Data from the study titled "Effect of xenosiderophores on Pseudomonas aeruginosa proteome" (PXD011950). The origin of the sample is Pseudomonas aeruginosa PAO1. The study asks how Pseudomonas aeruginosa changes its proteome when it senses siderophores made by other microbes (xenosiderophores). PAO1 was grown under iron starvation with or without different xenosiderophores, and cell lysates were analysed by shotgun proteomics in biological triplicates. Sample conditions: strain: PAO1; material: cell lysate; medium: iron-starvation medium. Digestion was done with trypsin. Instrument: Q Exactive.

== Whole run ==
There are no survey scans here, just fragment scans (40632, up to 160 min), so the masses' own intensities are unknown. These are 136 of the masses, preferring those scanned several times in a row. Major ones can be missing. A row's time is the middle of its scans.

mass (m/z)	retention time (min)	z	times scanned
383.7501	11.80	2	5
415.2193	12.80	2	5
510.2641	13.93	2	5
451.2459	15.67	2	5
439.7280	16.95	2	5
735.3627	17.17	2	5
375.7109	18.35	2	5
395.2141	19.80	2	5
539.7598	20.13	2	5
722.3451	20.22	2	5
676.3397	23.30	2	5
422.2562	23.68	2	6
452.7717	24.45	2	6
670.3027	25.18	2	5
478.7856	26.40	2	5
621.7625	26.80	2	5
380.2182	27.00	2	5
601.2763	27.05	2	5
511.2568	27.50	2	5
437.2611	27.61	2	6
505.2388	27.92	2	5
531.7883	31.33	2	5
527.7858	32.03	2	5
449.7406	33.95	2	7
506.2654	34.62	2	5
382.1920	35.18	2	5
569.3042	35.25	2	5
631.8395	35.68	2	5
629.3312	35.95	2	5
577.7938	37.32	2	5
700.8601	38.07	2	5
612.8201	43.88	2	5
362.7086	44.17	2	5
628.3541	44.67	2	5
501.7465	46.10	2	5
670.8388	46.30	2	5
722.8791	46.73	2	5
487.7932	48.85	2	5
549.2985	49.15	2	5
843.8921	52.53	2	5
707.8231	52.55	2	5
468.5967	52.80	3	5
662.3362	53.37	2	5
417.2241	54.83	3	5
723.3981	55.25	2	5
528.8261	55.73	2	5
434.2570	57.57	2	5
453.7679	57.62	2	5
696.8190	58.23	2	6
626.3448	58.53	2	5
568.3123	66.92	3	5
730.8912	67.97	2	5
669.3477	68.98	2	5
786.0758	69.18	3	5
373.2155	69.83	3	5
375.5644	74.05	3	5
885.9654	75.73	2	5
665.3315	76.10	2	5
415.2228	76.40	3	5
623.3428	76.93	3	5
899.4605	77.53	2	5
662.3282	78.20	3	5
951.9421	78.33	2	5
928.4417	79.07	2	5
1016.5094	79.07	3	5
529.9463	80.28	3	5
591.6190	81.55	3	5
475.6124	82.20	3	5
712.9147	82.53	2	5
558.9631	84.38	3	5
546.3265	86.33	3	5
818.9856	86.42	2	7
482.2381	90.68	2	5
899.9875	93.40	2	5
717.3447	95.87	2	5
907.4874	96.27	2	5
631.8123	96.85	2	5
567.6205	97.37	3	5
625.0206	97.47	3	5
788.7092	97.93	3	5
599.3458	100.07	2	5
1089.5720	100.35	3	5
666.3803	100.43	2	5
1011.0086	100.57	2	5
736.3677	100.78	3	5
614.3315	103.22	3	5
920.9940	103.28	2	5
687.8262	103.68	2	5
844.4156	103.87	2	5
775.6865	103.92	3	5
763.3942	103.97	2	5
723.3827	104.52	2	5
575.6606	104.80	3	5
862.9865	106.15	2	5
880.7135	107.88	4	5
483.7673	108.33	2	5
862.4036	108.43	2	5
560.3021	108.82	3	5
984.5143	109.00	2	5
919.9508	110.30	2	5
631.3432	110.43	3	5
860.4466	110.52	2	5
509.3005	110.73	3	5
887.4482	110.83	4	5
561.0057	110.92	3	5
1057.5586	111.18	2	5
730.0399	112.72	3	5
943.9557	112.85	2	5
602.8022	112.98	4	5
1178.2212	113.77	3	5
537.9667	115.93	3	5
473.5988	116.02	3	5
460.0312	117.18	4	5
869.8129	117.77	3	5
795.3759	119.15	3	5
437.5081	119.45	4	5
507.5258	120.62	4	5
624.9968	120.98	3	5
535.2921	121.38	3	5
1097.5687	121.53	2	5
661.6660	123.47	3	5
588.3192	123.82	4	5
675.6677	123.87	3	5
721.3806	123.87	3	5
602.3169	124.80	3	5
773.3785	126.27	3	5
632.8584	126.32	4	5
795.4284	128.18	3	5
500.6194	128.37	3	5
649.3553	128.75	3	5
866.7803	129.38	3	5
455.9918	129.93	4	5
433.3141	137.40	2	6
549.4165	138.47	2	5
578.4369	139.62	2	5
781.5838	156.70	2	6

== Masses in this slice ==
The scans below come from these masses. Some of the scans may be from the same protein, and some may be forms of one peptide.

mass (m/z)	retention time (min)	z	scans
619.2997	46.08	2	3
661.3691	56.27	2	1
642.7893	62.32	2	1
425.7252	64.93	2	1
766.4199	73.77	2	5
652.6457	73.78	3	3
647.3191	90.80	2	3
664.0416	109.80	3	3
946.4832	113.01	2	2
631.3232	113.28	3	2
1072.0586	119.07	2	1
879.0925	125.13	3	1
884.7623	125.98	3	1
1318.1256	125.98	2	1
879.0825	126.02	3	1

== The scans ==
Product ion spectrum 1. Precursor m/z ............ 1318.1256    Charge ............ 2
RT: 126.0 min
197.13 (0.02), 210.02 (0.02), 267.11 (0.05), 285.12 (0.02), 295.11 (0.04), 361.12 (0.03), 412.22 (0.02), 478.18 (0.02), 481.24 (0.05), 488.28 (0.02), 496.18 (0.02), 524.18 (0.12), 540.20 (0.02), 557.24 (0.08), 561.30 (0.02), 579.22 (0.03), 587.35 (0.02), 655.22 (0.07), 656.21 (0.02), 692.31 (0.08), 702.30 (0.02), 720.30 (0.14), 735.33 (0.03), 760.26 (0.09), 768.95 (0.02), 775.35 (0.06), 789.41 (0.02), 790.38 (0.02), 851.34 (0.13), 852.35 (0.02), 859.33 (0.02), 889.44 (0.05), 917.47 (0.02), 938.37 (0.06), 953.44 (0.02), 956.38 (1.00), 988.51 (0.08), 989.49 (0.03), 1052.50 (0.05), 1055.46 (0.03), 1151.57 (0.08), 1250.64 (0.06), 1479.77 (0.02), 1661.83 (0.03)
Candidate peptides:
#1 VVGFLASDGAAYVTGATVPVN[Deamidated]GGMYMS (prob. 80%)
Source protein: 3-oxoacyl-[acyl-carrier-protein] reductase FabG (fabG, O54438), if the peptide is right
What each peak is:
197.13 (0.02) (internal VP), 210.02 (0.02) (?), 267.11 (0.05) (internal MY-CO), 285.12 (0.02) (?), 295.11 (0.04) (internal MY), 361.12 (0.03) (internal N[Deamidated]GGM), 412.22 (0.02) (?), 478.18 (0.02) (?), 481.24 (0.05) (?), 488.28 (0.02) (?), 496.18 (0.02) (?), 524.18 (0.12) (?), 540.20 (0.02) (?), 557.24 (0.08) (internal PVN[Deamidated]GGM), 561.30 (0.02) (?), 579.22 (0.03) (?), 587.35 (0.02) (b6), 655.22 (0.07) (?), 656.21 (0.02) (?), 692.31 (0.08) (?), 702.30 (0.02) (?), 720.30 (0.14) (?), 735.33 (0.03) (?), 760.26 (0.09) (y7), 768.95 (0.02) (?), 775.35 (0.06) (?), 789.41 (0.02) (b8), 790.38 (0.02) (?), 851.34 (0.13) (?), 852.35 (0.02) (?), 859.33 (0.02) (y8), 889.44 (0.05) (?), 917.47 (0.02) (b10), 938.37 (0.06) (y9-H2O), 953.44 (0.02) (?), 956.38 (1.00) (y9), 988.51 (0.08) (b11), 989.49 (0.03) (?), 1052.50 (0.05) (?), 1055.46 (0.03) (y10), 1151.57 (0.08) (b12), 1250.64 (0.06) (b13), 1479.77 (0.02) (?), 1661.83 (0.03) (b18-H2O)

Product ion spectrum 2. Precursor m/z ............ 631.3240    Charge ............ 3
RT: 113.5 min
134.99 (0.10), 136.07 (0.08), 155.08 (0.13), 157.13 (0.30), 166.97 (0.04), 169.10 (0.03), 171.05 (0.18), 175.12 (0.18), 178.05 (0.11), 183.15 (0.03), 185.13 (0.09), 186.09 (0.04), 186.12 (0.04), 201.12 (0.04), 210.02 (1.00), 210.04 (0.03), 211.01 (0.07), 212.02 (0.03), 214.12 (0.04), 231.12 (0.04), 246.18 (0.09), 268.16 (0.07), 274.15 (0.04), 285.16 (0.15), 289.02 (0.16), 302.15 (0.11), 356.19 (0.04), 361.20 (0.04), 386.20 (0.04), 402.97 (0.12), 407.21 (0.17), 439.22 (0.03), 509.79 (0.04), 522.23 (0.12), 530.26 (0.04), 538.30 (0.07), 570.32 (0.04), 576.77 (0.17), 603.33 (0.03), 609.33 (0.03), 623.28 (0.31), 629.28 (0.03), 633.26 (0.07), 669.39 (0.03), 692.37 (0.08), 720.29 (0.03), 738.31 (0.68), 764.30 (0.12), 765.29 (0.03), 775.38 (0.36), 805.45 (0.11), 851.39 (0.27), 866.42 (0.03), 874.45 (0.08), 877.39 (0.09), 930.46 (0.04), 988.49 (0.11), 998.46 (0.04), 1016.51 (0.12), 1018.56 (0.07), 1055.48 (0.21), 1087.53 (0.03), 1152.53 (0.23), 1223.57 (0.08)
Candidate peptides:
#1 AITVNAVAPGFIDTDMTR (prob. 99%)
Source protein: 3-oxoacyl-[acyl-carrier-protein] reductase FabG (fabG, O54438)
What each peak is:
134.99 (0.10) (?), 136.07 (0.08) (?), 155.08 (0.13) (internal PG), 157.13 (0.30) (a2), 166.97 (0.04) (?), 169.10 (0.03) (internal AP), 171.05 (0.18) (?), 175.12 (0.18) (y1), 178.05 (0.11) (?), 183.15 (0.03) (?), 185.13 (0.09) (b2), 186.09 (0.04) (internal NA), 186.12 (0.04) (internal VN-CO), 201.12 (0.04) (internal TV), 210.02 (1.00) (?), 210.04 (0.03) (?), 211.01 (0.07) (?), 212.02 (0.03) (?), 214.12 (0.04) (internal VN), 231.12 (0.04) (?), 246.18 (0.09) (?), 268.16 (0.07) (b3-H2O), 274.15 (0.04) (?), 285.16 (0.15) (internal VNA), 289.02 (0.16) (?), 302.15 (0.11) (internal PGF), 356.19 (0.04) (internal NAVA), 361.20 (0.04) (?), 386.20 (0.04) (internal TVNA), 402.97 (0.12) (?), 407.21 (0.17) (y3), 439.22 (0.03) (?), 509.79 (0.04) (?), 522.23 (0.12) (y4), 530.26 (0.04) (internal PGFID), 538.30 (0.07) (?), 570.32 (0.04) (b6), 576.77 (0.17) (y10++), 603.33 (0.03) (?), 609.33 (0.03) (?), 623.28 (0.31) (y5), 629.28 (0.03) (?), 633.26 (0.07) (?), 669.39 (0.03) (b7), 692.37 (0.08) (?), 720.29 (0.03) (?), 738.31 (0.68) (y6), 764.30 (0.12) (?), 765.29 (0.03) (?), 775.38 (0.36) (?), 805.45 (0.11) (?), 851.39 (0.27) (y7), 866.42 (0.03) (?), 874.45 (0.08) (?), 877.39 (0.09) (?), 930.46 (0.04) (?), 988.49 (0.11) (?), 998.46 (0.04) (y8), 1016.51 (0.12) (?), 1018.56 (0.07) (?), 1055.48 (0.21) (y9), 1087.53 (0.03) (?), 1152.53 (0.23) (y10), 1223.57 (0.08) (y11)

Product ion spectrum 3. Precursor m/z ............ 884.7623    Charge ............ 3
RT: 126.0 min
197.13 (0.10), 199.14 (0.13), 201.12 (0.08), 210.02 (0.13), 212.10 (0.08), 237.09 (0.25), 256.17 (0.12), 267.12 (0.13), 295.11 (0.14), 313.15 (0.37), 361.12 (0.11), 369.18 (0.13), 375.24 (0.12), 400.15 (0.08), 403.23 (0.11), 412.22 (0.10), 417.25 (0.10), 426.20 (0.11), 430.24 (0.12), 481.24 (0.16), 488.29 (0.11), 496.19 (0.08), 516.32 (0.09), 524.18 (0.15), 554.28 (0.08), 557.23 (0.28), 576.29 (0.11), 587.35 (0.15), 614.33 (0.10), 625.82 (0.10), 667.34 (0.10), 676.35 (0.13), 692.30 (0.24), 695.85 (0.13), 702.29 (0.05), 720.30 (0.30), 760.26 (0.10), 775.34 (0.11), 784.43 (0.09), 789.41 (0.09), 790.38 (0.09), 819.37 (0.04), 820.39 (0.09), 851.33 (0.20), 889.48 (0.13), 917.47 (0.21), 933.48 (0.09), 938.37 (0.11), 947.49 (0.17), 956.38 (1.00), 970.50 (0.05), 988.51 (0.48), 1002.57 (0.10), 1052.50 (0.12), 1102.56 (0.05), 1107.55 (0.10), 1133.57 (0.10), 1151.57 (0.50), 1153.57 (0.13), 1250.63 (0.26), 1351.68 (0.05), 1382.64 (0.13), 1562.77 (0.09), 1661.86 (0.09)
Candidate peptides:
#1 VVGFLASDGAAYVTGATVPVNGGM[Oxidation]YMS via the M+2 peak (prob. 85%)
#2 VVGFLASDGAAYVTGATVPVN[Deamidated]GGM[Oxidation]YMS via the M+1 peak (prob. 10%)
Deamidation and a 13C precursor both add about 1 Da.
Source protein: 3-oxoacyl-[acyl-carrier-protein] reductase FabG (fabG, O54438)
What each peak is (first sequence):
197.13 (0.10) (?), 199.14 (0.13) (b2), 201.12 (0.08) (?), 210.02 (0.13) (?), 212.10 (0.08) (?), 237.09 (0.25) (y2), 256.17 (0.12) (b3), 267.12 (0.13) (?), 295.11 (0.14) (?), 313.15 (0.37) (?), 361.12 (0.11) (?), 369.18 (0.13) (?), 375.24 (0.12) (a4), 400.15 (0.08) (y3), 403.23 (0.11) (b4), 412.22 (0.10) (?), 417.25 (0.10) (internal VGFL), 426.20 (0.11) (?), 430.24 (0.12) (?), 481.24 (0.16) (?), 488.29 (0.11) (?), 496.19 (0.08) (?), 516.32 (0.09) (b5), 524.18 (0.15) (?), 554.28 (0.08) (?), 557.23 (0.28) (?), 576.29 (0.11) (?), 587.35 (0.15) (b6), 614.33 (0.10) (?), 625.82 (0.10) (?), 667.34 (0.10) (?), 676.35 (0.13) (?), 692.30 (0.24) (?), 695.85 (0.13) (?), 702.29 (0.05) (?), 720.30 (0.30) (?), 760.26 (0.10) (?), 775.34 (0.11) (?), 784.43 (0.09) (?), 789.41 (0.09) (b8), 790.38 (0.09) (?), 819.37 (0.04) (?), 820.39 (0.09) (?), 851.33 (0.20) (?), 889.48 (0.13) (a10), 917.47 (0.21) (b10), 933.48 (0.09) (?), 938.37 (0.11) (?), 947.49 (0.17) (?), 956.38 (1.00) (?), 970.50 (0.05) (b11-H2O), 988.51 (0.48) (b11), 1002.57 (0.10) (?), 1052.50 (0.12) (?), 1102.56 (0.05) (?), 1107.55 (0.10) (?), 1133.57 (0.10) (b12-H2O), 1151.57 (0.50) (b12), 1153.57 (0.13) (?), 1250.63 (0.26) (b13), 1351.68 (0.05) (b14), 1382.64 (0.13) (?), 1562.77 (0.09) (b17-H2O), 1661.86 (0.09) (b18-H2O)

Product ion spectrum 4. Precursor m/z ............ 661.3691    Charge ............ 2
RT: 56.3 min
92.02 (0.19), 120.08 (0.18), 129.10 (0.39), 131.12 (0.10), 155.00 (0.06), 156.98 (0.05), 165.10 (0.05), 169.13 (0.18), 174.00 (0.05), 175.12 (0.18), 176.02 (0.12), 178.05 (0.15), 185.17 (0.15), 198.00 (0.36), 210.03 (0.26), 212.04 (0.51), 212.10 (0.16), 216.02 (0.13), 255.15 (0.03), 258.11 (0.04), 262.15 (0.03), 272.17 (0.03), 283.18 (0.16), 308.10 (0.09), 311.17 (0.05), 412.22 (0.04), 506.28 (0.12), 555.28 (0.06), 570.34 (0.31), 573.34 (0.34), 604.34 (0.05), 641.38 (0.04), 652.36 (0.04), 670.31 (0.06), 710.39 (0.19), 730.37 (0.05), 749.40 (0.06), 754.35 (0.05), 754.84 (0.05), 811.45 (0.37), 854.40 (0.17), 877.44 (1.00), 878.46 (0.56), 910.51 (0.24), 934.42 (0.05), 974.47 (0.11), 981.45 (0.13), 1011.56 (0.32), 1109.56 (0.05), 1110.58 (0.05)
Candidate peptides:
#1 GGPVTVTHPSITR (prob. 90%)
Source protein: Nucleotide sugar epimerase/dehydratase WbpM (wbpM, Q9HZ86)
What each peak is:
92.02 (0.19) (?), 120.08 (0.18) (?), 129.10 (0.39) (?), 131.12 (0.10) (?), 155.00 (0.06) (?), 156.98 (0.05) (?), 165.10 (0.05) (?), 169.13 (0.18) (?), 174.00 (0.05) (?), 175.12 (0.18) (y1), 176.02 (0.12) (?), 178.05 (0.15) (?), 185.17 (0.15) (?), 198.00 (0.36) (?), 210.03 (0.26) (?), 212.04 (0.51) (?), 212.10 (0.16) (b3), 216.02 (0.13) (?), 255.15 (0.03) (?), 258.11 (0.04) (?), 262.15 (0.03) (?), 272.17 (0.03) (?), 283.18 (0.16) (a4), 308.10 (0.09) (?), 311.17 (0.05) (b4), 412.22 (0.04) (b5), 506.28 (0.12) (y9++), 555.28 (0.06) (?), 570.34 (0.31) (?), 573.34 (0.34) (y5), 604.34 (0.05) (y11++), 641.38 (0.04) (?), 652.36 (0.04) (p-H2O++), 670.31 (0.06) (?), 710.39 (0.19) (y6), 730.37 (0.05) (?), 749.40 (0.06) (b8), 754.35 (0.05) (?), 754.84 (0.05) (?), 811.45 (0.37) (y7), 854.40 (0.17) (?), 877.44 (1.00) (?), 878.46 (0.56) (?), 910.51 (0.24) (y8), 934.42 (0.05) (?), 974.47 (0.11) (?), 981.45 (0.13) (?), 1011.56 (0.32) (y9), 1109.56 (0.05) (?), 1110.58 (0.05) (?)

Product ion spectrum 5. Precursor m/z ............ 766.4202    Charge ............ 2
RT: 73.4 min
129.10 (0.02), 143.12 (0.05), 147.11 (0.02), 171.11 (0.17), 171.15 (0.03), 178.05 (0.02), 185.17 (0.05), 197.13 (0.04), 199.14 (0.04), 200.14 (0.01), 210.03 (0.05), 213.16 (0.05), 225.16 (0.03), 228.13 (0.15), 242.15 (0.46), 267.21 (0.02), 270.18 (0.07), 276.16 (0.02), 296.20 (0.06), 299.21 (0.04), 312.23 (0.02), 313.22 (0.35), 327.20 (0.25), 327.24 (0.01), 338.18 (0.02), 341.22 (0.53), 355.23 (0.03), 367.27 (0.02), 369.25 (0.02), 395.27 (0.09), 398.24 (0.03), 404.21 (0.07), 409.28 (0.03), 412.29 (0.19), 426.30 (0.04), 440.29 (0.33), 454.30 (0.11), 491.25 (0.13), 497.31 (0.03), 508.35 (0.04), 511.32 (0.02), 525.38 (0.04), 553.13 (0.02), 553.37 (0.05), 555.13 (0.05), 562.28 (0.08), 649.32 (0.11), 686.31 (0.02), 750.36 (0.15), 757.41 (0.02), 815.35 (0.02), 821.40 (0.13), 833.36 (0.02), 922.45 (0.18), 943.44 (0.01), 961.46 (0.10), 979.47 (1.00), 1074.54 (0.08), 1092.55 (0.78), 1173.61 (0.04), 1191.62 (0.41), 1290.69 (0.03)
Candidate peptides:
#1 LGAVVIGTATSASGAEK (prob. 99%)
Source protein: 3-oxoacyl-[acyl-carrier-protein] reductase FabG (fabG, O54438)
What each peak is:
129.10 (0.02) (y1-H2O), 143.12 (0.05) (a2), 147.11 (0.02) (y1), 171.11 (0.17) (b2), 171.15 (0.03) (internal VV-CO), 178.05 (0.02) (?), 185.17 (0.05) (internal VI-CO), 197.13 (0.04) (?), 199.14 (0.04) (internal VV), 200.14 (0.01) (?), 210.03 (0.05) (?), 213.16 (0.05) (internal VI), 225.16 (0.03) (?), 228.13 (0.15) (internal GAV), 242.15 (0.46) (b3), 267.21 (0.02) (?), 270.18 (0.07) (internal AVV), 276.16 (0.02) (y2), 296.20 (0.06) (?), 299.21 (0.04) (?), 312.23 (0.02) (internal VVI), 313.22 (0.35) (a4), 327.20 (0.25) (internal GAVV), 327.24 (0.01) (?), 338.18 (0.02) (?), 341.22 (0.53) (b4), 355.23 (0.03) (?), 367.27 (0.02) (?), 369.25 (0.02) (internal VVIG), 395.27 (0.09) (?), 398.24 (0.03) (?), 404.21 (0.07) (y4), 409.28 (0.03) (?), 412.29 (0.19) (a5), 426.30 (0.04) (?), 440.29 (0.33) (b5), 454.30 (0.11) (?), 491.25 (0.13) (y5), 497.31 (0.03) (?), 508.35 (0.04) (?), 511.32 (0.02) (?), 525.38 (0.04) (a6), 553.13 (0.02) (?), 553.37 (0.05) (b6), 555.13 (0.05) (?), 562.28 (0.08) (y6), 649.32 (0.11) (y7), 686.31 (0.02) (?), 750.36 (0.15) (y8), 757.41 (0.02) (p-H2O++), 815.35 (0.02) (?), 821.40 (0.13) (y9), 833.36 (0.02) (?), 922.45 (0.18) (y10), 943.44 (0.01) (?), 961.46 (0.10) (y11-H2O), 979.47 (1.00) (y11), 1074.54 (0.08) (y12-H2O), 1092.55 (0.78) (y12), 1173.61 (0.04) (y13-H2O), 1191.62 (0.41) (y13), 1290.69 (0.03) (y14)

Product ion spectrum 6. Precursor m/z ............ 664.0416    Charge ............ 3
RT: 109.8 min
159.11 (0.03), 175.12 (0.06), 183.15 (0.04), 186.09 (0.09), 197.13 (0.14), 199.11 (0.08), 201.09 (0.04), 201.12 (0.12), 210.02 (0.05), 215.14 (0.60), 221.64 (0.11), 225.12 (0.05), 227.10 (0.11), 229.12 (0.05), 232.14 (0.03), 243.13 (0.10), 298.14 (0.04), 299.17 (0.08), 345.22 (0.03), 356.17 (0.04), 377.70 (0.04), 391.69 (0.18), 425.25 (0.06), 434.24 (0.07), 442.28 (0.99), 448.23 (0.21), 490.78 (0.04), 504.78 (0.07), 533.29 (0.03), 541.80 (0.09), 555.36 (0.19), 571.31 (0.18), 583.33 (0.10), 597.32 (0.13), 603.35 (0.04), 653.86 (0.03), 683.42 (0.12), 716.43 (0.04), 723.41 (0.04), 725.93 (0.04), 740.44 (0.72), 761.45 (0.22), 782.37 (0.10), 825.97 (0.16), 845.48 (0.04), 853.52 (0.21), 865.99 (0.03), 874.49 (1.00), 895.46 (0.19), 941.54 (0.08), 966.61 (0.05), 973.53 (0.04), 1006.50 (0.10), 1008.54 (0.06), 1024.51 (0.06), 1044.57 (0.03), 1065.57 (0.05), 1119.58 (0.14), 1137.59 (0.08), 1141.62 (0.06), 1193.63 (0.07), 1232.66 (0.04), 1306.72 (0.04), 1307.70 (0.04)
Candidate peptides:
#1 ELPEAQREALLGQIPLGR (prob. 99%)
Source protein: 3-oxoacyl-[acyl-carrier-protein] reductase FabG (fabG, O54438)
What each peak is:
159.11 (0.03) (?), 175.12 (0.06) (y1), 183.15 (0.04) (?), 186.09 (0.09) (internal GQ), 197.13 (0.14) (?), 199.11 (0.08) (internal PE-CO), 201.09 (0.04) (internal EA), 201.12 (0.12) (?), 210.02 (0.05) (?), 215.14 (0.60) (a2), 221.64 (0.11) (y4++), 225.12 (0.05) (b2-H2O), 227.10 (0.11) (internal PE), 229.12 (0.05) (?), 232.14 (0.03) (y2), 243.13 (0.10) (b2), 298.14 (0.04) (internal PEA), 299.17 (0.08) (internal LGQ), 345.22 (0.03) (y3), 356.17 (0.04) (?), 377.70 (0.04) (?), 391.69 (0.18) (?), 425.25 (0.06) (y4-NH3), 434.24 (0.07) (?), 442.28 (0.99) (y4), 448.23 (0.21) (?), 490.78 (0.04) (?), 504.78 (0.07) (?), 533.29 (0.03) (?), 541.80 (0.09) (?), 555.36 (0.19) (y5), 571.31 (0.18) (?), 583.33 (0.10) (y16+++), 597.32 (0.13) (?), 603.35 (0.04) (?), 653.86 (0.03) (?), 683.42 (0.12) (y6), 716.43 (0.04) (?), 723.41 (0.04) (y7-NH3), 725.93 (0.04) (y13++), 740.44 (0.72) (y7), 761.45 (0.22) (y14++), 782.37 (0.10) (?), 825.97 (0.16) (y15++), 845.48 (0.04) (?), 853.52 (0.21) (y8), 865.99 (0.03) (y16-NH3++), 874.49 (1.00) (y16++), 895.46 (0.19) (?), 941.54 (0.08) (?), 966.61 (0.05) (y9), 973.53 (0.04) (?), 1006.50 (0.10) (b9-H2O), 1008.54 (0.06) (?), 1024.51 (0.06) (b9), 1044.57 (0.03) (?), 1065.57 (0.05) (?), 1119.58 (0.14) (b10-H2O), 1137.59 (0.08) (b10), 1141.62 (0.06) (?), 1193.63 (0.07) (?), 1232.66 (0.04) (b11-H2O), 1306.72 (0.04) (?), 1307.70 (0.04) (b12)

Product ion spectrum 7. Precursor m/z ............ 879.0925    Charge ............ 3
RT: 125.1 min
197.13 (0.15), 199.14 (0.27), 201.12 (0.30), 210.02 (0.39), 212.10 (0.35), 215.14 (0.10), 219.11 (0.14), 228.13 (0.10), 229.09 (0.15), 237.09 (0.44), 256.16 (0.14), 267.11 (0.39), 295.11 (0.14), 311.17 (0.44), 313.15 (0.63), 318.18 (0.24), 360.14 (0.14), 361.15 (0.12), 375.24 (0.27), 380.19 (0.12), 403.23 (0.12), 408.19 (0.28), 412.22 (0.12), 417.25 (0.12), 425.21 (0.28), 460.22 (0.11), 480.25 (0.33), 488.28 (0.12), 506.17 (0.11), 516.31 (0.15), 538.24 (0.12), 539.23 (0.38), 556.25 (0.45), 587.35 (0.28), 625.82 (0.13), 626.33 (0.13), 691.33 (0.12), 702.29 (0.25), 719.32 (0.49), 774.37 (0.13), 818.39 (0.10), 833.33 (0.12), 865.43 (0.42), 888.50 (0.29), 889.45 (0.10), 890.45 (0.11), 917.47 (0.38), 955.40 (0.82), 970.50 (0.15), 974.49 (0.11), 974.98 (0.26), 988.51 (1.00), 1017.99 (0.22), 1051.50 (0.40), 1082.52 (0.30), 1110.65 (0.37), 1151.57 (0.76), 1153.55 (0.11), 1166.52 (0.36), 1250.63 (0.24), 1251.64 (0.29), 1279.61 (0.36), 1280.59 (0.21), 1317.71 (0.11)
Candidate peptides:
#1 VVGFLASDGAAYVTGATVPVNGGMYMS via the M+1 peak (prob. 90%)
Source protein: 3-oxoacyl-[acyl-carrier-protein] reductase FabG (fabG, O54438)
What each peak is:
197.13 (0.15) (?), 199.14 (0.27) (b2), 201.12 (0.30) (?), 210.02 (0.39) (?), 212.10 (0.35) (?), 215.14 (0.10) (?), 219.11 (0.14) (?), 228.13 (0.10) (?), 229.09 (0.15) (internal NGG), 237.09 (0.44) (y2), 256.16 (0.14) (b3), 267.11 (0.39) (?), 295.11 (0.14) (?), 311.17 (0.44) (internal PVN), 313.15 (0.63) (?), 318.18 (0.24) (internal GFL), 360.14 (0.14) (internal NGGM), 361.15 (0.12) (?), 375.24 (0.27) (a4), 380.19 (0.12) (?), 403.23 (0.12) (b4), 408.19 (0.28) (?), 412.22 (0.12) (?), 417.25 (0.12) (internal VGFL), 425.21 (0.28) (internal PVNGG), 460.22 (0.11) (?), 480.25 (0.33) (?), 488.28 (0.12) (?), 506.17 (0.11) (?), 516.31 (0.15) (b5), 538.24 (0.12) (?), 539.23 (0.38) (?), 556.25 (0.45) (internal PVNGGM), 587.35 (0.28) (b6), 625.82 (0.13) (?), 626.33 (0.13) (?), 691.33 (0.12) (?), 702.29 (0.25) (?), 719.32 (0.49) (?), 774.37 (0.13) (?), 818.39 (0.10) (?), 833.33 (0.12) (?), 865.43 (0.42) (?), 888.50 (0.29) (?), 889.45 (0.10) (?), 890.45 (0.11) (?), 917.47 (0.38) (b10), 955.40 (0.82) (y9), 970.50 (0.15) (b11-H2O), 974.49 (0.11) (?), 974.98 (0.26) (?), 988.51 (1.00) (b11), 1017.99 (0.22) (?), 1051.50 (0.40) (?), 1082.52 (0.30) (?), 1110.65 (0.37) (?), 1151.57 (0.76) (b12), 1153.55 (0.11) (?), 1166.52 (0.36) (?), 1250.63 (0.24) (b13), 1251.64 (0.29) (b13 13C), 1279.61 (0.36) (?), 1280.59 (0.21) (?), 1317.71 (0.11) (?)

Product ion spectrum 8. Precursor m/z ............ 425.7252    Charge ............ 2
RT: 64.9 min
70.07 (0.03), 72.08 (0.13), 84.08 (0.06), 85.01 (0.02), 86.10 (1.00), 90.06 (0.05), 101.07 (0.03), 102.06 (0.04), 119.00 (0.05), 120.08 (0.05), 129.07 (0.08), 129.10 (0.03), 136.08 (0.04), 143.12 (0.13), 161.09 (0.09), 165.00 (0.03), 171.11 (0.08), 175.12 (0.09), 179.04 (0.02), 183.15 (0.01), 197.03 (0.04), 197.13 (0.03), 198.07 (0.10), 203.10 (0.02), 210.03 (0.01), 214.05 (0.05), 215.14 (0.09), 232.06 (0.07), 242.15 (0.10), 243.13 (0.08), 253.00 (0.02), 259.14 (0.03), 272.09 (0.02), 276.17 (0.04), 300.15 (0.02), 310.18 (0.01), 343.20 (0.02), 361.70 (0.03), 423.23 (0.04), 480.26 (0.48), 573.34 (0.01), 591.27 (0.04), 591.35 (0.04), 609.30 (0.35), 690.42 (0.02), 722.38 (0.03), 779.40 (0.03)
Candidate peptides:
#1 AGLEGFTR (prob. 99%)
Source protein: 3-oxoacyl-[acyl-carrier-protein] reductase FabG (fabG, O54438)
What each peak is:
70.07 (0.03) (?), 72.08 (0.13) (?), 84.08 (0.06) (?), 85.01 (0.02) (?), 86.10 (1.00) (imm(L/I)), 90.06 (0.05) (?), 101.07 (0.03) (a2), 102.06 (0.04) (imm(E)), 119.00 (0.05) (?), 120.08 (0.05) (imm(F)), 129.07 (0.08) (b2), 129.10 (0.03) (?), 136.08 (0.04) (?), 143.12 (0.13) (internal GL-CO), 161.09 (0.09) (?), 165.00 (0.03) (?), 171.11 (0.08) (internal GL), 175.12 (0.09) (y1), 179.04 (0.02) (?), 183.15 (0.01) (?), 197.03 (0.04) (?), 197.13 (0.03) (?), 198.07 (0.10) (?), 203.10 (0.02) (?), 210.03 (0.01) (?), 214.05 (0.05) (?), 215.14 (0.09) (internal LE-CO), 232.06 (0.07) (?), 242.15 (0.10) (b3), 243.13 (0.08) (internal LE), 253.00 (0.02) (?), 259.14 (0.03) (y2-NH3), 272.09 (0.02) (?), 276.17 (0.04) (y2), 300.15 (0.02) (internal GLE), 310.18 (0.01) (?), 343.20 (0.02) (?), 361.70 (0.03) (y6++), 423.23 (0.04) (y3), 480.26 (0.48) (y4), 573.34 (0.01) (?), 591.27 (0.04) (?), 591.35 (0.04) (?), 609.30 (0.35) (y5), 690.42 (0.02) (?), 722.38 (0.03) (y6), 779.40 (0.03) (y7)

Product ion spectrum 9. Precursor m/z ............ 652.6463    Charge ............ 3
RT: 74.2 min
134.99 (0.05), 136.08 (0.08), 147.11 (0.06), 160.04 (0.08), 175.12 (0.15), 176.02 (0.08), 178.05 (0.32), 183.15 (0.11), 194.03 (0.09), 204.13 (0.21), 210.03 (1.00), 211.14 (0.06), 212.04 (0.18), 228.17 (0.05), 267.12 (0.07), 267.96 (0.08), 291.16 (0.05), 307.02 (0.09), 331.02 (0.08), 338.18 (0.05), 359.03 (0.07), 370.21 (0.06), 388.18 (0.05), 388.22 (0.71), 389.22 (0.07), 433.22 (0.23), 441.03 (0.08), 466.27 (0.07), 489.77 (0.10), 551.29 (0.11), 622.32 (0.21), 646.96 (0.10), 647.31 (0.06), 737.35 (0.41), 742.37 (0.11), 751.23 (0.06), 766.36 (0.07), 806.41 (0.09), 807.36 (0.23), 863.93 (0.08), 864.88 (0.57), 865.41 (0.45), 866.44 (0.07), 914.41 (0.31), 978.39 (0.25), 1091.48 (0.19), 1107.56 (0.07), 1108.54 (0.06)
Candidate peptides:
#1 KVDSQC[Carbamidomethyl]MEIKDAYPSGK (prob. 99%)
Source protein: Cyclic di-GMP-binding protein PA4395 (PA4395, Q9HW11) (or a close relative)
What each peak is:
134.99 (0.05) (?), 136.08 (0.08) (imm(Y)), 147.11 (0.06) (y1), 160.04 (0.08) (?), 175.12 (0.15) (?), 176.02 (0.08) (?), 178.05 (0.32) (?), 183.15 (0.11) (?), 194.03 (0.09) (?), 204.13 (0.21) (y2), 210.03 (1.00) (?), 211.14 (0.06) (b2-NH3), 212.04 (0.18) (?), 228.17 (0.05) (b2), 267.12 (0.07) (?), 267.96 (0.08) (?), 291.16 (0.05) (y3), 307.02 (0.09) (?), 331.02 (0.08) (?), 338.18 (0.05) (?), 359.03 (0.07) (?), 370.21 (0.06) (y4-H2O), 388.18 (0.05) (?), 388.22 (0.71) (y4), 389.22 (0.07) (?), 433.22 (0.23) (y8++), 441.03 (0.08) (?), 466.27 (0.07) (?), 489.77 (0.10) (y9++), 551.29 (0.11) (y5), 622.32 (0.21) (y6), 646.96 (0.10) (p-NH3+++), 647.31 (0.06) (?), 737.35 (0.41) (y7), 742.37 (0.11) (?), 751.23 (0.06) (?), 766.36 (0.07) (?), 806.41 (0.09) (?), 807.36 (0.23) (y14++), 863.93 (0.08) (?), 864.88 (0.57) (y15++), 865.41 (0.45) (?), 866.44 (0.07) (?), 914.41 (0.31) (y16++), 978.39 (0.25) (b8), 1091.48 (0.19) (b9), 1107.56 (0.07) (y10), 1108.54 (0.06) (?)

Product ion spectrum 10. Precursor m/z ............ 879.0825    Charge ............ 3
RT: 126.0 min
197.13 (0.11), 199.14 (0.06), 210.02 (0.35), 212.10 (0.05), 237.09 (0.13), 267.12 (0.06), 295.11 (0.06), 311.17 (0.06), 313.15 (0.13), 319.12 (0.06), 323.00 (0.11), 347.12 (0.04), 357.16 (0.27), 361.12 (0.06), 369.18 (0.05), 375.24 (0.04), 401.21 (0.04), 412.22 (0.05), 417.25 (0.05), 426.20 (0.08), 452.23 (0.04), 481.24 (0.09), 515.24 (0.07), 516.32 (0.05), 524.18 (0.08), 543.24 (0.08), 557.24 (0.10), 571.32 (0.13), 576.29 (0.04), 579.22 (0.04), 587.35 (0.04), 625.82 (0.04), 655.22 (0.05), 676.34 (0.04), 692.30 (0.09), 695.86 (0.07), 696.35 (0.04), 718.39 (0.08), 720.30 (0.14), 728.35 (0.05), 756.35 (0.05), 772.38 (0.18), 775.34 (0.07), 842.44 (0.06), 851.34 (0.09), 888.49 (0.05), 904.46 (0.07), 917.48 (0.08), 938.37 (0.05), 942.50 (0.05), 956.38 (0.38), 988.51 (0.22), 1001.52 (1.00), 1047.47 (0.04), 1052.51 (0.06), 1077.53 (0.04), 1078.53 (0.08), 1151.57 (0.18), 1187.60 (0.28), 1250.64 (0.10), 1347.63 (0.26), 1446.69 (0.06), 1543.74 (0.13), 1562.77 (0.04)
Candidate peptides:
#1 VVGFLASDGAAYVTGATVPVN[Deamidated]GGMYMS (prob. 90%)
Source protein: 3-oxoacyl-[acyl-carrier-protein] reductase FabG (fabG, O54438)
What each peak is:
197.13 (0.11) (?), 199.14 (0.06) (b2), 210.02 (0.35) (?), 212.10 (0.05) (?), 237.09 (0.13) (y2), 267.12 (0.06) (?), 295.11 (0.06) (?), 311.17 (0.06) (?), 313.15 (0.13) (?), 319.12 (0.06) (?), 323.00 (0.11) (?), 347.12 (0.04) (?), 357.16 (0.27) (?), 361.12 (0.06) (?), 369.18 (0.05) (?), 375.24 (0.04) (?), 401.21 (0.04) (?), 412.22 (0.05) (?), 417.25 (0.05) (?), 426.20 (0.08) (?), 452.23 (0.04) (?), 481.24 (0.09) (?), 515.24 (0.07) (?), 516.32 (0.05) (b5), 524.18 (0.08) (?), 543.24 (0.08) (?), 557.24 (0.10) (?), 571.32 (0.13) (?), 576.29 (0.04) (?), 579.22 (0.04) (?), 587.35 (0.04) (b6), 625.82 (0.04) (?), 655.22 (0.05) (?), 676.34 (0.04) (?), 692.30 (0.09) (?), 695.86 (0.07) (?), 696.35 (0.04) (?), 718.39 (0.08) (?), 720.30 (0.14) (?), 728.35 (0.05) (?), 756.35 (0.05) (?), 772.38 (0.18) (?), 775.34 (0.07) (?), 842.44 (0.06) (?), 851.34 (0.09) (?), 888.49 (0.05) (?), 904.46 (0.07) (?), 917.48 (0.08) (b10), 938.37 (0.05) (y9-H2O), 942.50 (0.05) (?), 956.38 (0.38) (y9), 988.51 (0.22) (b11), 1001.52 (1.00) (?), 1047.47 (0.04) (?), 1052.51 (0.06) (?), 1077.53 (0.04) (?), 1078.53 (0.08) (?), 1151.57 (0.18) (b12), 1187.60 (0.28) (?), 1250.64 (0.10) (b13), 1347.63 (0.26) (?), 1446.69 (0.06) (?), 1543.74 (0.13) (?), 1562.77 (0.04) (b17-H2O)

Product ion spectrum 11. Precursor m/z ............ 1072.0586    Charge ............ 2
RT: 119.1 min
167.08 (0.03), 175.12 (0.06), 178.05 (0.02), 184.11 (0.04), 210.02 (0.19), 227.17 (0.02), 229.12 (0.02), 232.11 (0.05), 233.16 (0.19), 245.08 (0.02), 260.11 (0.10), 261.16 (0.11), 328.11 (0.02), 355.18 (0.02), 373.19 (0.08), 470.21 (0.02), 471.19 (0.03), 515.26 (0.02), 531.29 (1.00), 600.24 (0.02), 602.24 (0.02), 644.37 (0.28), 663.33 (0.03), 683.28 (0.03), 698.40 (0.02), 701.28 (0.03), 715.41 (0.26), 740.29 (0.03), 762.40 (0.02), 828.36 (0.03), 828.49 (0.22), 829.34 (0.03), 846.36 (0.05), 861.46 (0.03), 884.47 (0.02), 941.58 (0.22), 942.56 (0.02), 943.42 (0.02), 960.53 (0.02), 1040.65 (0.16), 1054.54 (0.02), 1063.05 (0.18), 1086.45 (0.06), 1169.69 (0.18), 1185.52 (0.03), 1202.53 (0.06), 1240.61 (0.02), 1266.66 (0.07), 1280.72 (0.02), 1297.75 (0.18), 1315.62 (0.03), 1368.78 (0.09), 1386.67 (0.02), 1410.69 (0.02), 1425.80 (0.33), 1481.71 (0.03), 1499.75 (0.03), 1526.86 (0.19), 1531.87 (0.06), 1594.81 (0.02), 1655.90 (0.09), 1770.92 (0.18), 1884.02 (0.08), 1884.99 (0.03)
Candidate peptides:
#1 QMIDETGAQEVLLAIPSATR (prob. 99%)
Source protein: Nucleotide sugar epimerase/dehydratase WbpM (wbpM, Q9HZ86)
What each peak is:
167.08 (0.03) (?), 175.12 (0.06) (y1), 178.05 (0.02) (?), 184.11 (0.04) (?), 210.02 (0.19) (?), 227.17 (0.02) (internal LL), 229.12 (0.02) (internal ID), 232.11 (0.05) (a2), 233.16 (0.19) (?), 245.08 (0.02) (internal DE), 260.11 (0.10) (b2), 261.16 (0.11) (?), 328.11 (0.02) (?), 355.18 (0.02) (b3-H2O), 373.19 (0.08) (b3), 470.21 (0.02) (b4-H2O), 471.19 (0.03) (b4-NH3), 515.26 (0.02) (?), 531.29 (1.00) (y5), 600.24 (0.02) (?), 602.24 (0.02) (?), 644.37 (0.28) (y6), 663.33 (0.03) (?), 683.28 (0.03) (?), 698.40 (0.02) (?), 701.28 (0.03) (b6-NH3), 715.41 (0.26) (y7), 740.29 (0.03) (?), 762.40 (0.02) (?), 828.36 (0.03) (b8-H2O), 828.49 (0.22) (y8), 829.34 (0.03) (b8-NH3), 846.36 (0.05) (b8), 861.46 (0.03) (?), 884.47 (0.02) (?), 941.58 (0.22) (y9), 942.56 (0.02) (?), 943.42 (0.02) (?), 960.53 (0.02) (?), 1040.65 (0.16) (y10), 1054.54 (0.02) (?), 1063.05 (0.18) (p-H2O++), 1086.45 (0.06) (?), 1169.69 (0.18) (y11), 1185.52 (0.03) (?), 1202.53 (0.06) (b11), 1240.61 (0.02) (?), 1266.66 (0.07) (?), 1280.72 (0.02) (y12-NH3), 1297.75 (0.18) (y12), 1315.62 (0.03) (b12), 1368.78 (0.09) (y13), 1386.67 (0.02) (?), 1410.69 (0.02) (b13-H2O), 1425.80 (0.33) (y14), 1481.71 (0.03) (?), 1499.75 (0.03) (b14), 1526.86 (0.19) (y15), 1531.87 (0.06) (?), 1594.81 (0.02) (b15-H2O), 1655.90 (0.09) (y16), 1770.92 (0.18) (y17), 1884.02 (0.08) (y18), 1884.99 (0.03) (?)

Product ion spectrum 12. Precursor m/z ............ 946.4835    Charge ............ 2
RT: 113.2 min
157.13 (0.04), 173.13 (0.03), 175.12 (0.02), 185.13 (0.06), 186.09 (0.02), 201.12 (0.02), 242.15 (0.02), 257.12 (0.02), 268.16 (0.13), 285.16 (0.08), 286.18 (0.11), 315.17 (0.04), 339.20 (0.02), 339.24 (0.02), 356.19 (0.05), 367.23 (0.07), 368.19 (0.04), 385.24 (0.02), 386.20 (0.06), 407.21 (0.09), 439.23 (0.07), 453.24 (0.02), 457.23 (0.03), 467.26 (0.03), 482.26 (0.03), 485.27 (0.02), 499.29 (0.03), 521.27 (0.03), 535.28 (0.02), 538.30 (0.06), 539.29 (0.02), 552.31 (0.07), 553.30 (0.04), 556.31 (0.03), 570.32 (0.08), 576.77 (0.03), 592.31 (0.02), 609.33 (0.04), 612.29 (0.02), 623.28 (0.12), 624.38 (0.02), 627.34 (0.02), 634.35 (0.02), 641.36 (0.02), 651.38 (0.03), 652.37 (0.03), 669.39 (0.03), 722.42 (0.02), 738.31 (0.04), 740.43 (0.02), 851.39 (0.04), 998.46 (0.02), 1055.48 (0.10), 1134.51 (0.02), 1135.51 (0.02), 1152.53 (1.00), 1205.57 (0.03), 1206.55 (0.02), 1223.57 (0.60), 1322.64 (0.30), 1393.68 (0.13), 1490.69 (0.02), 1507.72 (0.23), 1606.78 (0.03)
Same neutral mass as scan 2, at another charge and at about the same time. The peaks in common include scan 2's y5, y6, y7, y8, y9, y10, y10++ and y11.
Candidate peptides:
#1 AITVNAVAPGFIDTDMTR (prob. 99%)
Source protein: 3-oxoacyl-[acyl-carrier-protein] reductase FabG (fabG, O54438)
What each peak is:
157.13 (0.04) (a2), 173.13 (0.03) (internal TV-CO), 175.12 (0.02) (y1), 185.13 (0.06) (b2), 186.09 (0.02) (internal NA), 201.12 (0.02) (internal TV), 242.15 (0.02) (internal AVA), 257.12 (0.02) (?), 268.16 (0.13) (b3-H2O), 285.16 (0.08) (internal VNA), 286.18 (0.11) (b3), 315.17 (0.04) (internal TVN), 339.20 (0.02) (internal AVAP), 339.24 (0.02) (?), 356.19 (0.05) (internal NAVA), 367.23 (0.07) (b4-H2O), 368.19 (0.04) (?), 385.24 (0.02) (b4), 386.20 (0.06) (internal TVNA), 407.21 (0.09) (y3), 439.23 (0.07) (?), 453.24 (0.02) (?), 457.23 (0.03) (?), 467.26 (0.03) (?), 482.26 (0.03) (b5-NH3), 485.27 (0.02) (?), 499.29 (0.03) (b5), 521.27 (0.03) (?), 535.28 (0.02) (?), 538.30 (0.06) (?), 539.29 (0.02) (?), 552.31 (0.07) (b6-H2O), 553.30 (0.04) (b6-NH3), 556.31 (0.03) (?), 570.32 (0.08) (b6), 576.77 (0.03) (y10++), 592.31 (0.02) (?), 609.33 (0.04) (?), 612.29 (0.02) (y11++), 623.28 (0.12) (y5), 624.38 (0.02) (?), 627.34 (0.02) (?), 634.35 (0.02) (?), 641.36 (0.02) (?), 651.38 (0.03) (b7-H2O), 652.37 (0.03) (b7-NH3), 669.39 (0.03) (b7), 722.42 (0.02) (b8-H2O), 738.31 (0.04) (y6), 740.43 (0.02) (b8), 851.39 (0.04) (y7), 998.46 (0.02) (y8), 1055.48 (0.10) (y9), 1134.51 (0.02) (?), 1135.51 (0.02) (y10-NH3), 1152.53 (1.00) (y10), 1205.57 (0.03) (y11-H2O), 1206.55 (0.02) (y11-NH3), 1223.57 (0.60) (y11), 1322.64 (0.30) (y12), 1393.68 (0.13) (y13), 1490.69 (0.02) (y14-NH3), 1507.72 (0.23) (y14), 1606.78 (0.03) (y15)

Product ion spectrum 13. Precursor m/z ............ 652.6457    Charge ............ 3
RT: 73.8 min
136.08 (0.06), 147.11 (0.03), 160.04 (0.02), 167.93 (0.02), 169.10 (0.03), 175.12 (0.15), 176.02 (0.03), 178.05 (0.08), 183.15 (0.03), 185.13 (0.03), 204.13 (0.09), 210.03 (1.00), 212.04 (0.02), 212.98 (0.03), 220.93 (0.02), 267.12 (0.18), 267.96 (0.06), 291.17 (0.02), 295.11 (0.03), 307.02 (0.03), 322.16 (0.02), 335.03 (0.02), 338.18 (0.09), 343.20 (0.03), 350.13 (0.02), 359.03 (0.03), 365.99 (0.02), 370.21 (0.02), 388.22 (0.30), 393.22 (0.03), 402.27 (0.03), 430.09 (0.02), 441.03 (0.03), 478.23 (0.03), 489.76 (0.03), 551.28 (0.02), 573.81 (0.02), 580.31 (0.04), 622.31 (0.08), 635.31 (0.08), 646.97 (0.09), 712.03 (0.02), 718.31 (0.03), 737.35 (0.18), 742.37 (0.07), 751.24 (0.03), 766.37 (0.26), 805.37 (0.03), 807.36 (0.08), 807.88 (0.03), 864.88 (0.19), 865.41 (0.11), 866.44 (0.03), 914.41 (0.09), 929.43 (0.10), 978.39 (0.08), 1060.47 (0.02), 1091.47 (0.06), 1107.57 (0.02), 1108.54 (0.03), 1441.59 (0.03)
The same precursor as scan 9 and at about the same time. Recurring here: that scan's y5, y6, y7, y9++, y10, y14++, y15++ and y16++.
Candidate peptides:
#1 KVDSQC[Carbamidomethyl]MEIKDAYPSGK (prob. 99%)
Source protein: Cyclic di-GMP-binding protein PA4395 (PA4395, Q9HW11) (or a close relative)
What each peak is:
136.08 (0.06) (imm(Y)), 147.11 (0.03) (y1), 160.04 (0.02) (?), 167.93 (0.02) (?), 169.10 (0.03) (?), 175.12 (0.15) (?), 176.02 (0.03) (?), 178.05 (0.08) (?), 183.15 (0.03) (?), 185.13 (0.03) (?), 204.13 (0.09) (y2), 210.03 (1.00) (?), 212.04 (0.02) (?), 212.98 (0.03) (?), 220.93 (0.02) (?), 267.12 (0.18) (?), 267.96 (0.06) (?), 291.17 (0.02) (y3), 295.11 (0.03) (?), 307.02 (0.03) (?), 322.16 (0.02) (?), 335.03 (0.02) (?), 338.18 (0.09) (?), 343.20 (0.03) (b3), 350.13 (0.02) (internal DAY), 359.03 (0.03) (?), 365.99 (0.02) (?), 370.21 (0.02) (y4-H2O), 388.22 (0.30) (y4), 393.22 (0.03) (?), 402.27 (0.03) (?), 430.09 (0.02) (?), 441.03 (0.03) (?), 478.23 (0.03) (internal KDAY), 489.76 (0.03) (y9++), 551.28 (0.02) (y5), 573.81 (0.02) (?), 580.31 (0.04) (?), 622.31 (0.08) (y6), 635.31 (0.08) (?), 646.97 (0.09) (p-NH3+++), 712.03 (0.02) (?), 718.31 (0.03) (b6), 737.35 (0.18) (y7), 742.37 (0.07) (?), 751.24 (0.03) (?), 766.37 (0.26) (?), 805.37 (0.03) (?), 807.36 (0.08) (y14++), 807.88 (0.03) (?), 864.88 (0.19) (y15++), 865.41 (0.11) (?), 866.44 (0.03) (?), 914.41 (0.09) (y16++), 929.43 (0.10) (?), 978.39 (0.08) (b8), 1060.47 (0.02) (?), 1091.47 (0.06) (b9), 1107.57 (0.02) (y10), 1108.54 (0.03) (?), 1441.59 (0.03) (?)

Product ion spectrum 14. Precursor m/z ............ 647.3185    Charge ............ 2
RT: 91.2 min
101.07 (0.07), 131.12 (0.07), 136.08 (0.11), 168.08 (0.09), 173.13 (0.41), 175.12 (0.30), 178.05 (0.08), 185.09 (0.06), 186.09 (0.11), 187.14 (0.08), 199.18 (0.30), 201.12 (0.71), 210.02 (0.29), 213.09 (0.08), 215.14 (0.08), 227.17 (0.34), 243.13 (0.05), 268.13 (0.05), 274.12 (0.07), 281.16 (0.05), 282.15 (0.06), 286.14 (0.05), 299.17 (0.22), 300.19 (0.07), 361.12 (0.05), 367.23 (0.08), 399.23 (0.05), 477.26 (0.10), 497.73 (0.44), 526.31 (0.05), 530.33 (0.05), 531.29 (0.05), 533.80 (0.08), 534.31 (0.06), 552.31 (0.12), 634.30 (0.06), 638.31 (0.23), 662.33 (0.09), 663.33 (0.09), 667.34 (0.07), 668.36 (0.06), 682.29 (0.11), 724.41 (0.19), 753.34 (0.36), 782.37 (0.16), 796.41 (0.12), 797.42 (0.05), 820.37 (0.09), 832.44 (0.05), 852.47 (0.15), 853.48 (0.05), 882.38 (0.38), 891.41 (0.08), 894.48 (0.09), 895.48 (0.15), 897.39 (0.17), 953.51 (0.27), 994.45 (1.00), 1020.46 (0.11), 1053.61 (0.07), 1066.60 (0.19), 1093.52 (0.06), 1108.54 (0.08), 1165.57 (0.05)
Candidate peptides:
#1 QGLLEAC[Carbamidomethyl]EFAR (prob. 95%)
Source protein: GTP pyrophosphokinase (relA, Q9I524)
What each peak is:
101.07 (0.07) (a1), 131.12 (0.07) (?), 136.08 (0.11) (?), 168.08 (0.09) (b2-H2O), 173.13 (0.41) (?), 175.12 (0.30) (y1), 178.05 (0.08) (?), 185.09 (0.06) (?), 186.09 (0.11) (b2), 187.14 (0.08) (?), 199.18 (0.30) (?), 201.12 (0.71) (?), 210.02 (0.29) (?), 213.09 (0.08) (?), 215.14 (0.08) (?), 227.17 (0.34) (?), 243.13 (0.05) (?), 268.13 (0.05) (?), 274.12 (0.07) (?), 281.16 (0.05) (b3-H2O), 282.15 (0.06) (b3-NH3), 286.14 (0.05) (?), 299.17 (0.22) (b3), 300.19 (0.07) (?), 361.12 (0.05) (internal EAC[Carbamidomethyl]), 367.23 (0.08) (?), 399.23 (0.05) (?), 477.26 (0.10) (?), 497.73 (0.44) (?), 526.31 (0.05) (?), 530.33 (0.05) (?), 531.29 (0.05) (?), 533.80 (0.08) (?), 534.31 (0.06) (?), 552.31 (0.12) (?), 634.30 (0.06) (?), 638.31 (0.23) (p-H2O++), 662.33 (0.09) (?), 663.33 (0.09) (?), 667.34 (0.07) (?), 668.36 (0.06) (?), 682.29 (0.11) (y5), 724.41 (0.19) (?), 753.34 (0.36) (y6), 782.37 (0.16) (?), 796.41 (0.12) (?), 797.42 (0.05) (?), 820.37 (0.09) (?), 832.44 (0.05) (?), 852.47 (0.15) (?), 853.48 (0.05) (?), 882.38 (0.38) (y7), 891.41 (0.08) (?), 894.48 (0.09) (?), 895.48 (0.15) (?), 897.39 (0.17) (?), 953.51 (0.27) (?), 994.45 (1.00) (?), 1020.46 (0.11) (?), 1053.61 (0.07) (?), 1066.60 (0.19) (?), 1093.52 (0.06) (?), 1108.54 (0.08) (y9), 1165.57 (0.05) (y10)
Probably co-isolated: SLVPDDDYLTR (2+, m/z 647.32): b2 201.12, b3 300.19, y4 552.31, y5 667.34, y6 782.37, y7 897.39, y8 994.45, y9 1093.52

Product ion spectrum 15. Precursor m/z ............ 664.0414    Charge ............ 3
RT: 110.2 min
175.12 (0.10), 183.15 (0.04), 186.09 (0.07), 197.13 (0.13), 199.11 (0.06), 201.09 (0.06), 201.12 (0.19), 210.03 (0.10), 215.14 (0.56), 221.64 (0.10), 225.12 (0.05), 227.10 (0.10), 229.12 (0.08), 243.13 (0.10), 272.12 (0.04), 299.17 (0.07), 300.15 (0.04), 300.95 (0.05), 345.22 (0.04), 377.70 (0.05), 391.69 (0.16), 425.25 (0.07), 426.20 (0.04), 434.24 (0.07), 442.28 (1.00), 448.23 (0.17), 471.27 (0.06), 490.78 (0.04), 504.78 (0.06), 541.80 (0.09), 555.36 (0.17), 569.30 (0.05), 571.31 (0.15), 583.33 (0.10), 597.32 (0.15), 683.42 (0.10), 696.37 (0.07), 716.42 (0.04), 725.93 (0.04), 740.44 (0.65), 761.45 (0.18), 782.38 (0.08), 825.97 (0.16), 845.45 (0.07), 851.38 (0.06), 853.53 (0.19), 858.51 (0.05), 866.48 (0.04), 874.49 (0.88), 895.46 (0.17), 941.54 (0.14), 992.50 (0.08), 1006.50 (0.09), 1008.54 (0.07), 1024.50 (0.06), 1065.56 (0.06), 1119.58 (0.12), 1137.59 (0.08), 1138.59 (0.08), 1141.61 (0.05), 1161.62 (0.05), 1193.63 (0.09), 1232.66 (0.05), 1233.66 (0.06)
Same precursor as scan 6 and at about the same time. The peaks in common include scan 6's y6, y7, y8, y13++, y14++, y15++, y16++ and y16+++.
Candidate peptides:
#1 ELPEAQREALLGQIPLGR (prob. 98%)
Source protein: 3-oxoacyl-[acyl-carrier-protein] reductase FabG (fabG, O54438)
What each peak is:
175.12 (0.10) (y1), 183.15 (0.04) (?), 186.09 (0.07) (internal GQ), 197.13 (0.13) (?), 199.11 (0.06) (internal PE-CO), 201.09 (0.06) (internal EA), 201.12 (0.19) (?), 210.03 (0.10) (?), 215.14 (0.56) (a2), 221.64 (0.10) (y4++), 225.12 (0.05) (b2-H2O), 227.10 (0.10) (internal PE), 229.12 (0.08) (?), 243.13 (0.10) (b2), 272.12 (0.04) (?), 299.17 (0.07) (internal LGQ), 300.15 (0.04) (?), 300.95 (0.05) (?), 345.22 (0.04) (y3), 377.70 (0.05) (?), 391.69 (0.16) (?), 425.25 (0.07) (y4-NH3), 426.20 (0.04) (internal PEAQ), 434.24 (0.07) (?), 442.28 (1.00) (y4), 448.23 (0.17) (?), 471.27 (0.06) (?), 490.78 (0.04) (?), 504.78 (0.06) (?), 541.80 (0.09) (?), 555.36 (0.17) (y5), 569.30 (0.05) (b10++), 571.31 (0.15) (?), 583.33 (0.10) (y16+++), 597.32 (0.15) (?), 683.42 (0.10) (y6), 696.37 (0.07) (?), 716.42 (0.04) (?), 725.93 (0.04) (y13++), 740.44 (0.65) (y7), 761.45 (0.18) (y14++), 782.38 (0.08) (?), 825.97 (0.16) (y15++), 845.45 (0.07) (?), 851.38 (0.06) (?), 853.53 (0.19) (y8), 858.51 (0.05) (?), 866.48 (0.04) (?), 874.49 (0.88) (y16++), 895.46 (0.17) (?), 941.54 (0.14) (?), 992.50 (0.08) (?), 1006.50 (0.09) (b9-H2O), 1008.54 (0.07) (?), 1024.50 (0.06) (b9), 1065.56 (0.06) (?), 1119.58 (0.12) (b10-H2O), 1137.59 (0.08) (b10), 1138.59 (0.08) (b10 13C), 1141.61 (0.05) (?), 1161.62 (0.05) (?), 1193.63 (0.09) (?), 1232.66 (0.05) (b11-H2O), 1233.66 (0.06) (b11-H2O 13C)

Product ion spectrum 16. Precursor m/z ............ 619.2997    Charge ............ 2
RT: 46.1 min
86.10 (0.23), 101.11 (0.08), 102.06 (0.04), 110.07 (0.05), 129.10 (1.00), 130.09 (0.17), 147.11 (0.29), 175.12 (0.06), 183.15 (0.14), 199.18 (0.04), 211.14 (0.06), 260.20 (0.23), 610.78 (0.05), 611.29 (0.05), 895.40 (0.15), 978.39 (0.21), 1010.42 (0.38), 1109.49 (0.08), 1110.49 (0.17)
Candidate peptides:
#1 KVDSQC[Carbamidomethyl]MEIK (prob. 99%)
Source protein: Cyclic di-GMP-binding protein PA4395 (PA4395, Q9HW11) (or a close relative)
What each peak is:
86.10 (0.23) (imm(L/I)), 101.11 (0.08) (a1), 102.06 (0.04) (imm(E)), 110.07 (0.05) (?), 129.10 (1.00) (y1-H2O), 130.09 (0.17) (y1-NH3), 147.11 (0.29) (y1), 175.12 (0.06) (?), 183.15 (0.14) (?), 199.18 (0.04) (?), 211.14 (0.06) (b2-NH3), 260.20 (0.23) (y2), 610.78 (0.05) (p-NH3++), 611.29 (0.05) (?), 895.40 (0.15) (y7), 978.39 (0.21) (b8), 1010.42 (0.38) (y8), 1109.49 (0.08) (y9), 1110.49 (0.17) (?)

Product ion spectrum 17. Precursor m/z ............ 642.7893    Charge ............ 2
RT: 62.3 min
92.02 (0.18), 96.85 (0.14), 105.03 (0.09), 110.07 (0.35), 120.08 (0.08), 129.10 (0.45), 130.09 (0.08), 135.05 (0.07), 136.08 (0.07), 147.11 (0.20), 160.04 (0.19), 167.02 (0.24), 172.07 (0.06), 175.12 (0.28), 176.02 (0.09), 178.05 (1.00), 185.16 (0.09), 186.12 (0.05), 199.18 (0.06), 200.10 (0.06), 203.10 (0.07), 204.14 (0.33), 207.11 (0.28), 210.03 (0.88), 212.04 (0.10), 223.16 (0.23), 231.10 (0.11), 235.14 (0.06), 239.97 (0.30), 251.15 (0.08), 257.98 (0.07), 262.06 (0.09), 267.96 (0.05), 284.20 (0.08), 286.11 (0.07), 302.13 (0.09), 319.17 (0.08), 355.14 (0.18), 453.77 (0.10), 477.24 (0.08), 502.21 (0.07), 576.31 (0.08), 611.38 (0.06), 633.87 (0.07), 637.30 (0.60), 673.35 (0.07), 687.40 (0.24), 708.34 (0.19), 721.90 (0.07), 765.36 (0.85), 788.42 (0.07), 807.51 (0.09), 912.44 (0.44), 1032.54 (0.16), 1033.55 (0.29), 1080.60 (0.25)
Candidate peptides:
#1 SMPGFM[Oxidation]DLASGR (prob. 40%)
Source protein: Nucleotide sugar epimerase/dehydratase WbpM (wbpM, Q9HZ86), if the peptide is right
What each peak is:
92.02 (0.18) (?), 96.85 (0.14) (?), 105.03 (0.09) (?), 110.07 (0.35) (?), 120.08 (0.08) (imm(F)), 129.10 (0.45) (?), 130.09 (0.08) (?), 135.05 (0.07) (?), 136.08 (0.07) (?), 147.11 (0.20) (?), 160.04 (0.19) (?), 167.02 (0.24) (?), 172.07 (0.06) (?), 175.12 (0.28) (y1), 176.02 (0.09) (?), 178.05 (1.00) (?), 185.16 (0.09) (?), 186.12 (0.05) (?), 199.18 (0.06) (?), 200.10 (0.06) (?), 203.10 (0.07) (?), 204.14 (0.33) (?), 207.11 (0.28) (?), 210.03 (0.88) (?), 212.04 (0.10) (?), 223.16 (0.23) (?), 231.10 (0.11) (?), 235.14 (0.06) (?), 239.97 (0.30) (?), 251.15 (0.08) (?), 257.98 (0.07) (?), 262.06 (0.09) (?), 267.96 (0.05) (?), 284.20 (0.08) (?), 286.11 (0.07) (?), 302.13 (0.09) (?), 319.17 (0.08) (y3), 355.14 (0.18) (?), 453.77 (0.10) (?), 477.24 (0.08) (?), 502.21 (0.07) (b5-H2O), 576.31 (0.08) (?), 611.38 (0.06) (?), 633.87 (0.07) (?), 637.30 (0.60) (?), 673.35 (0.07) (?), 687.40 (0.24) (?), 708.34 (0.19) (?), 721.90 (0.07) (?), 765.36 (0.85) (y7), 788.42 (0.07) (?), 807.51 (0.09) (?), 912.44 (0.44) (y8), 1032.54 (0.16) (?), 1033.55 (0.29) (?), 1080.60 (0.25) (?)

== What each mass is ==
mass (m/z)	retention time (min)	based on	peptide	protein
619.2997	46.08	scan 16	KVDSQC[Carbamidomethyl]MEIK	PA4395 (or a close relative)
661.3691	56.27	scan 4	GGPVTVTHPSITR	wbpM
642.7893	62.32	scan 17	SMPGFM[Oxidation]DLASGR (only a guess)	wbpM, if the peptide is right
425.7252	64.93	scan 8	AGLEGFTR	fabG
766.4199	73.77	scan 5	LGAVVIGTATSASGAEK	fabG
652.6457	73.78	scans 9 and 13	KVDSQC[Carbamidomethyl]MEIKDAYPSGK	PA4395 (or a close relative)
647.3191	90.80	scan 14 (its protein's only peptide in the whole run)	QGLLEAC[Carbamidomethyl]EFAR	relA (rests on one peptide)
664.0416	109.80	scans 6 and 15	ELPEAQREALLGQIPLGR	fabG
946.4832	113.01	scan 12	AITVNAVAPGFIDTDMTR	fabG
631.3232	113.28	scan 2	AITVNAVAPGFIDTDMTR	fabG
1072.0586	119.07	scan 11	QMIDETGAQEVLLAIPSATR	wbpM
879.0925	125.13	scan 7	VVGFLASDGAAYVTGATVPVNGGMYMS via the M+1 peak	fabG
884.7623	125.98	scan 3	VVGFLASDGAAYVTGATVPVNGGM[Oxidation]YMS via the M+2 peak	fabG
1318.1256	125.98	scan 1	VVGFLASDGAAYVTGATVPVN[Deamidated]GGMYMS (uncertain)	fabG, if the peptide is right
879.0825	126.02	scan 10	VVGFLASDGAAYVTGATVPVN[Deamidated]GGMYMS	fabG

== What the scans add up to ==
- Scans 2, 3, 5, 6, 7, 8, 10, 12 and 15: 5 peptides of 3-oxoacyl-[acyl-carrier-protein] reductase FabG (fabG, O54438). These scans cover residues 28-44, 159-166, 176-211 and 221-247 of its 247 residues. Scan 1 may belong here too.
- Scans 4 and 11: 2 peptides of Nucleotide sugar epimerase/dehydratase WbpM (wbpM, Q9HZ86). These scans cover residues 216-235 and 501-513 of its 665 residues. Scan 17 may belong here too.
- Scans 9, 13 and 16: 2 peptides of Cyclic di-GMP-binding protein PA4395 (PA4395, Q9HW11). These scans cover residues 70-86 of its 159 residues. Each could also come from a close relative.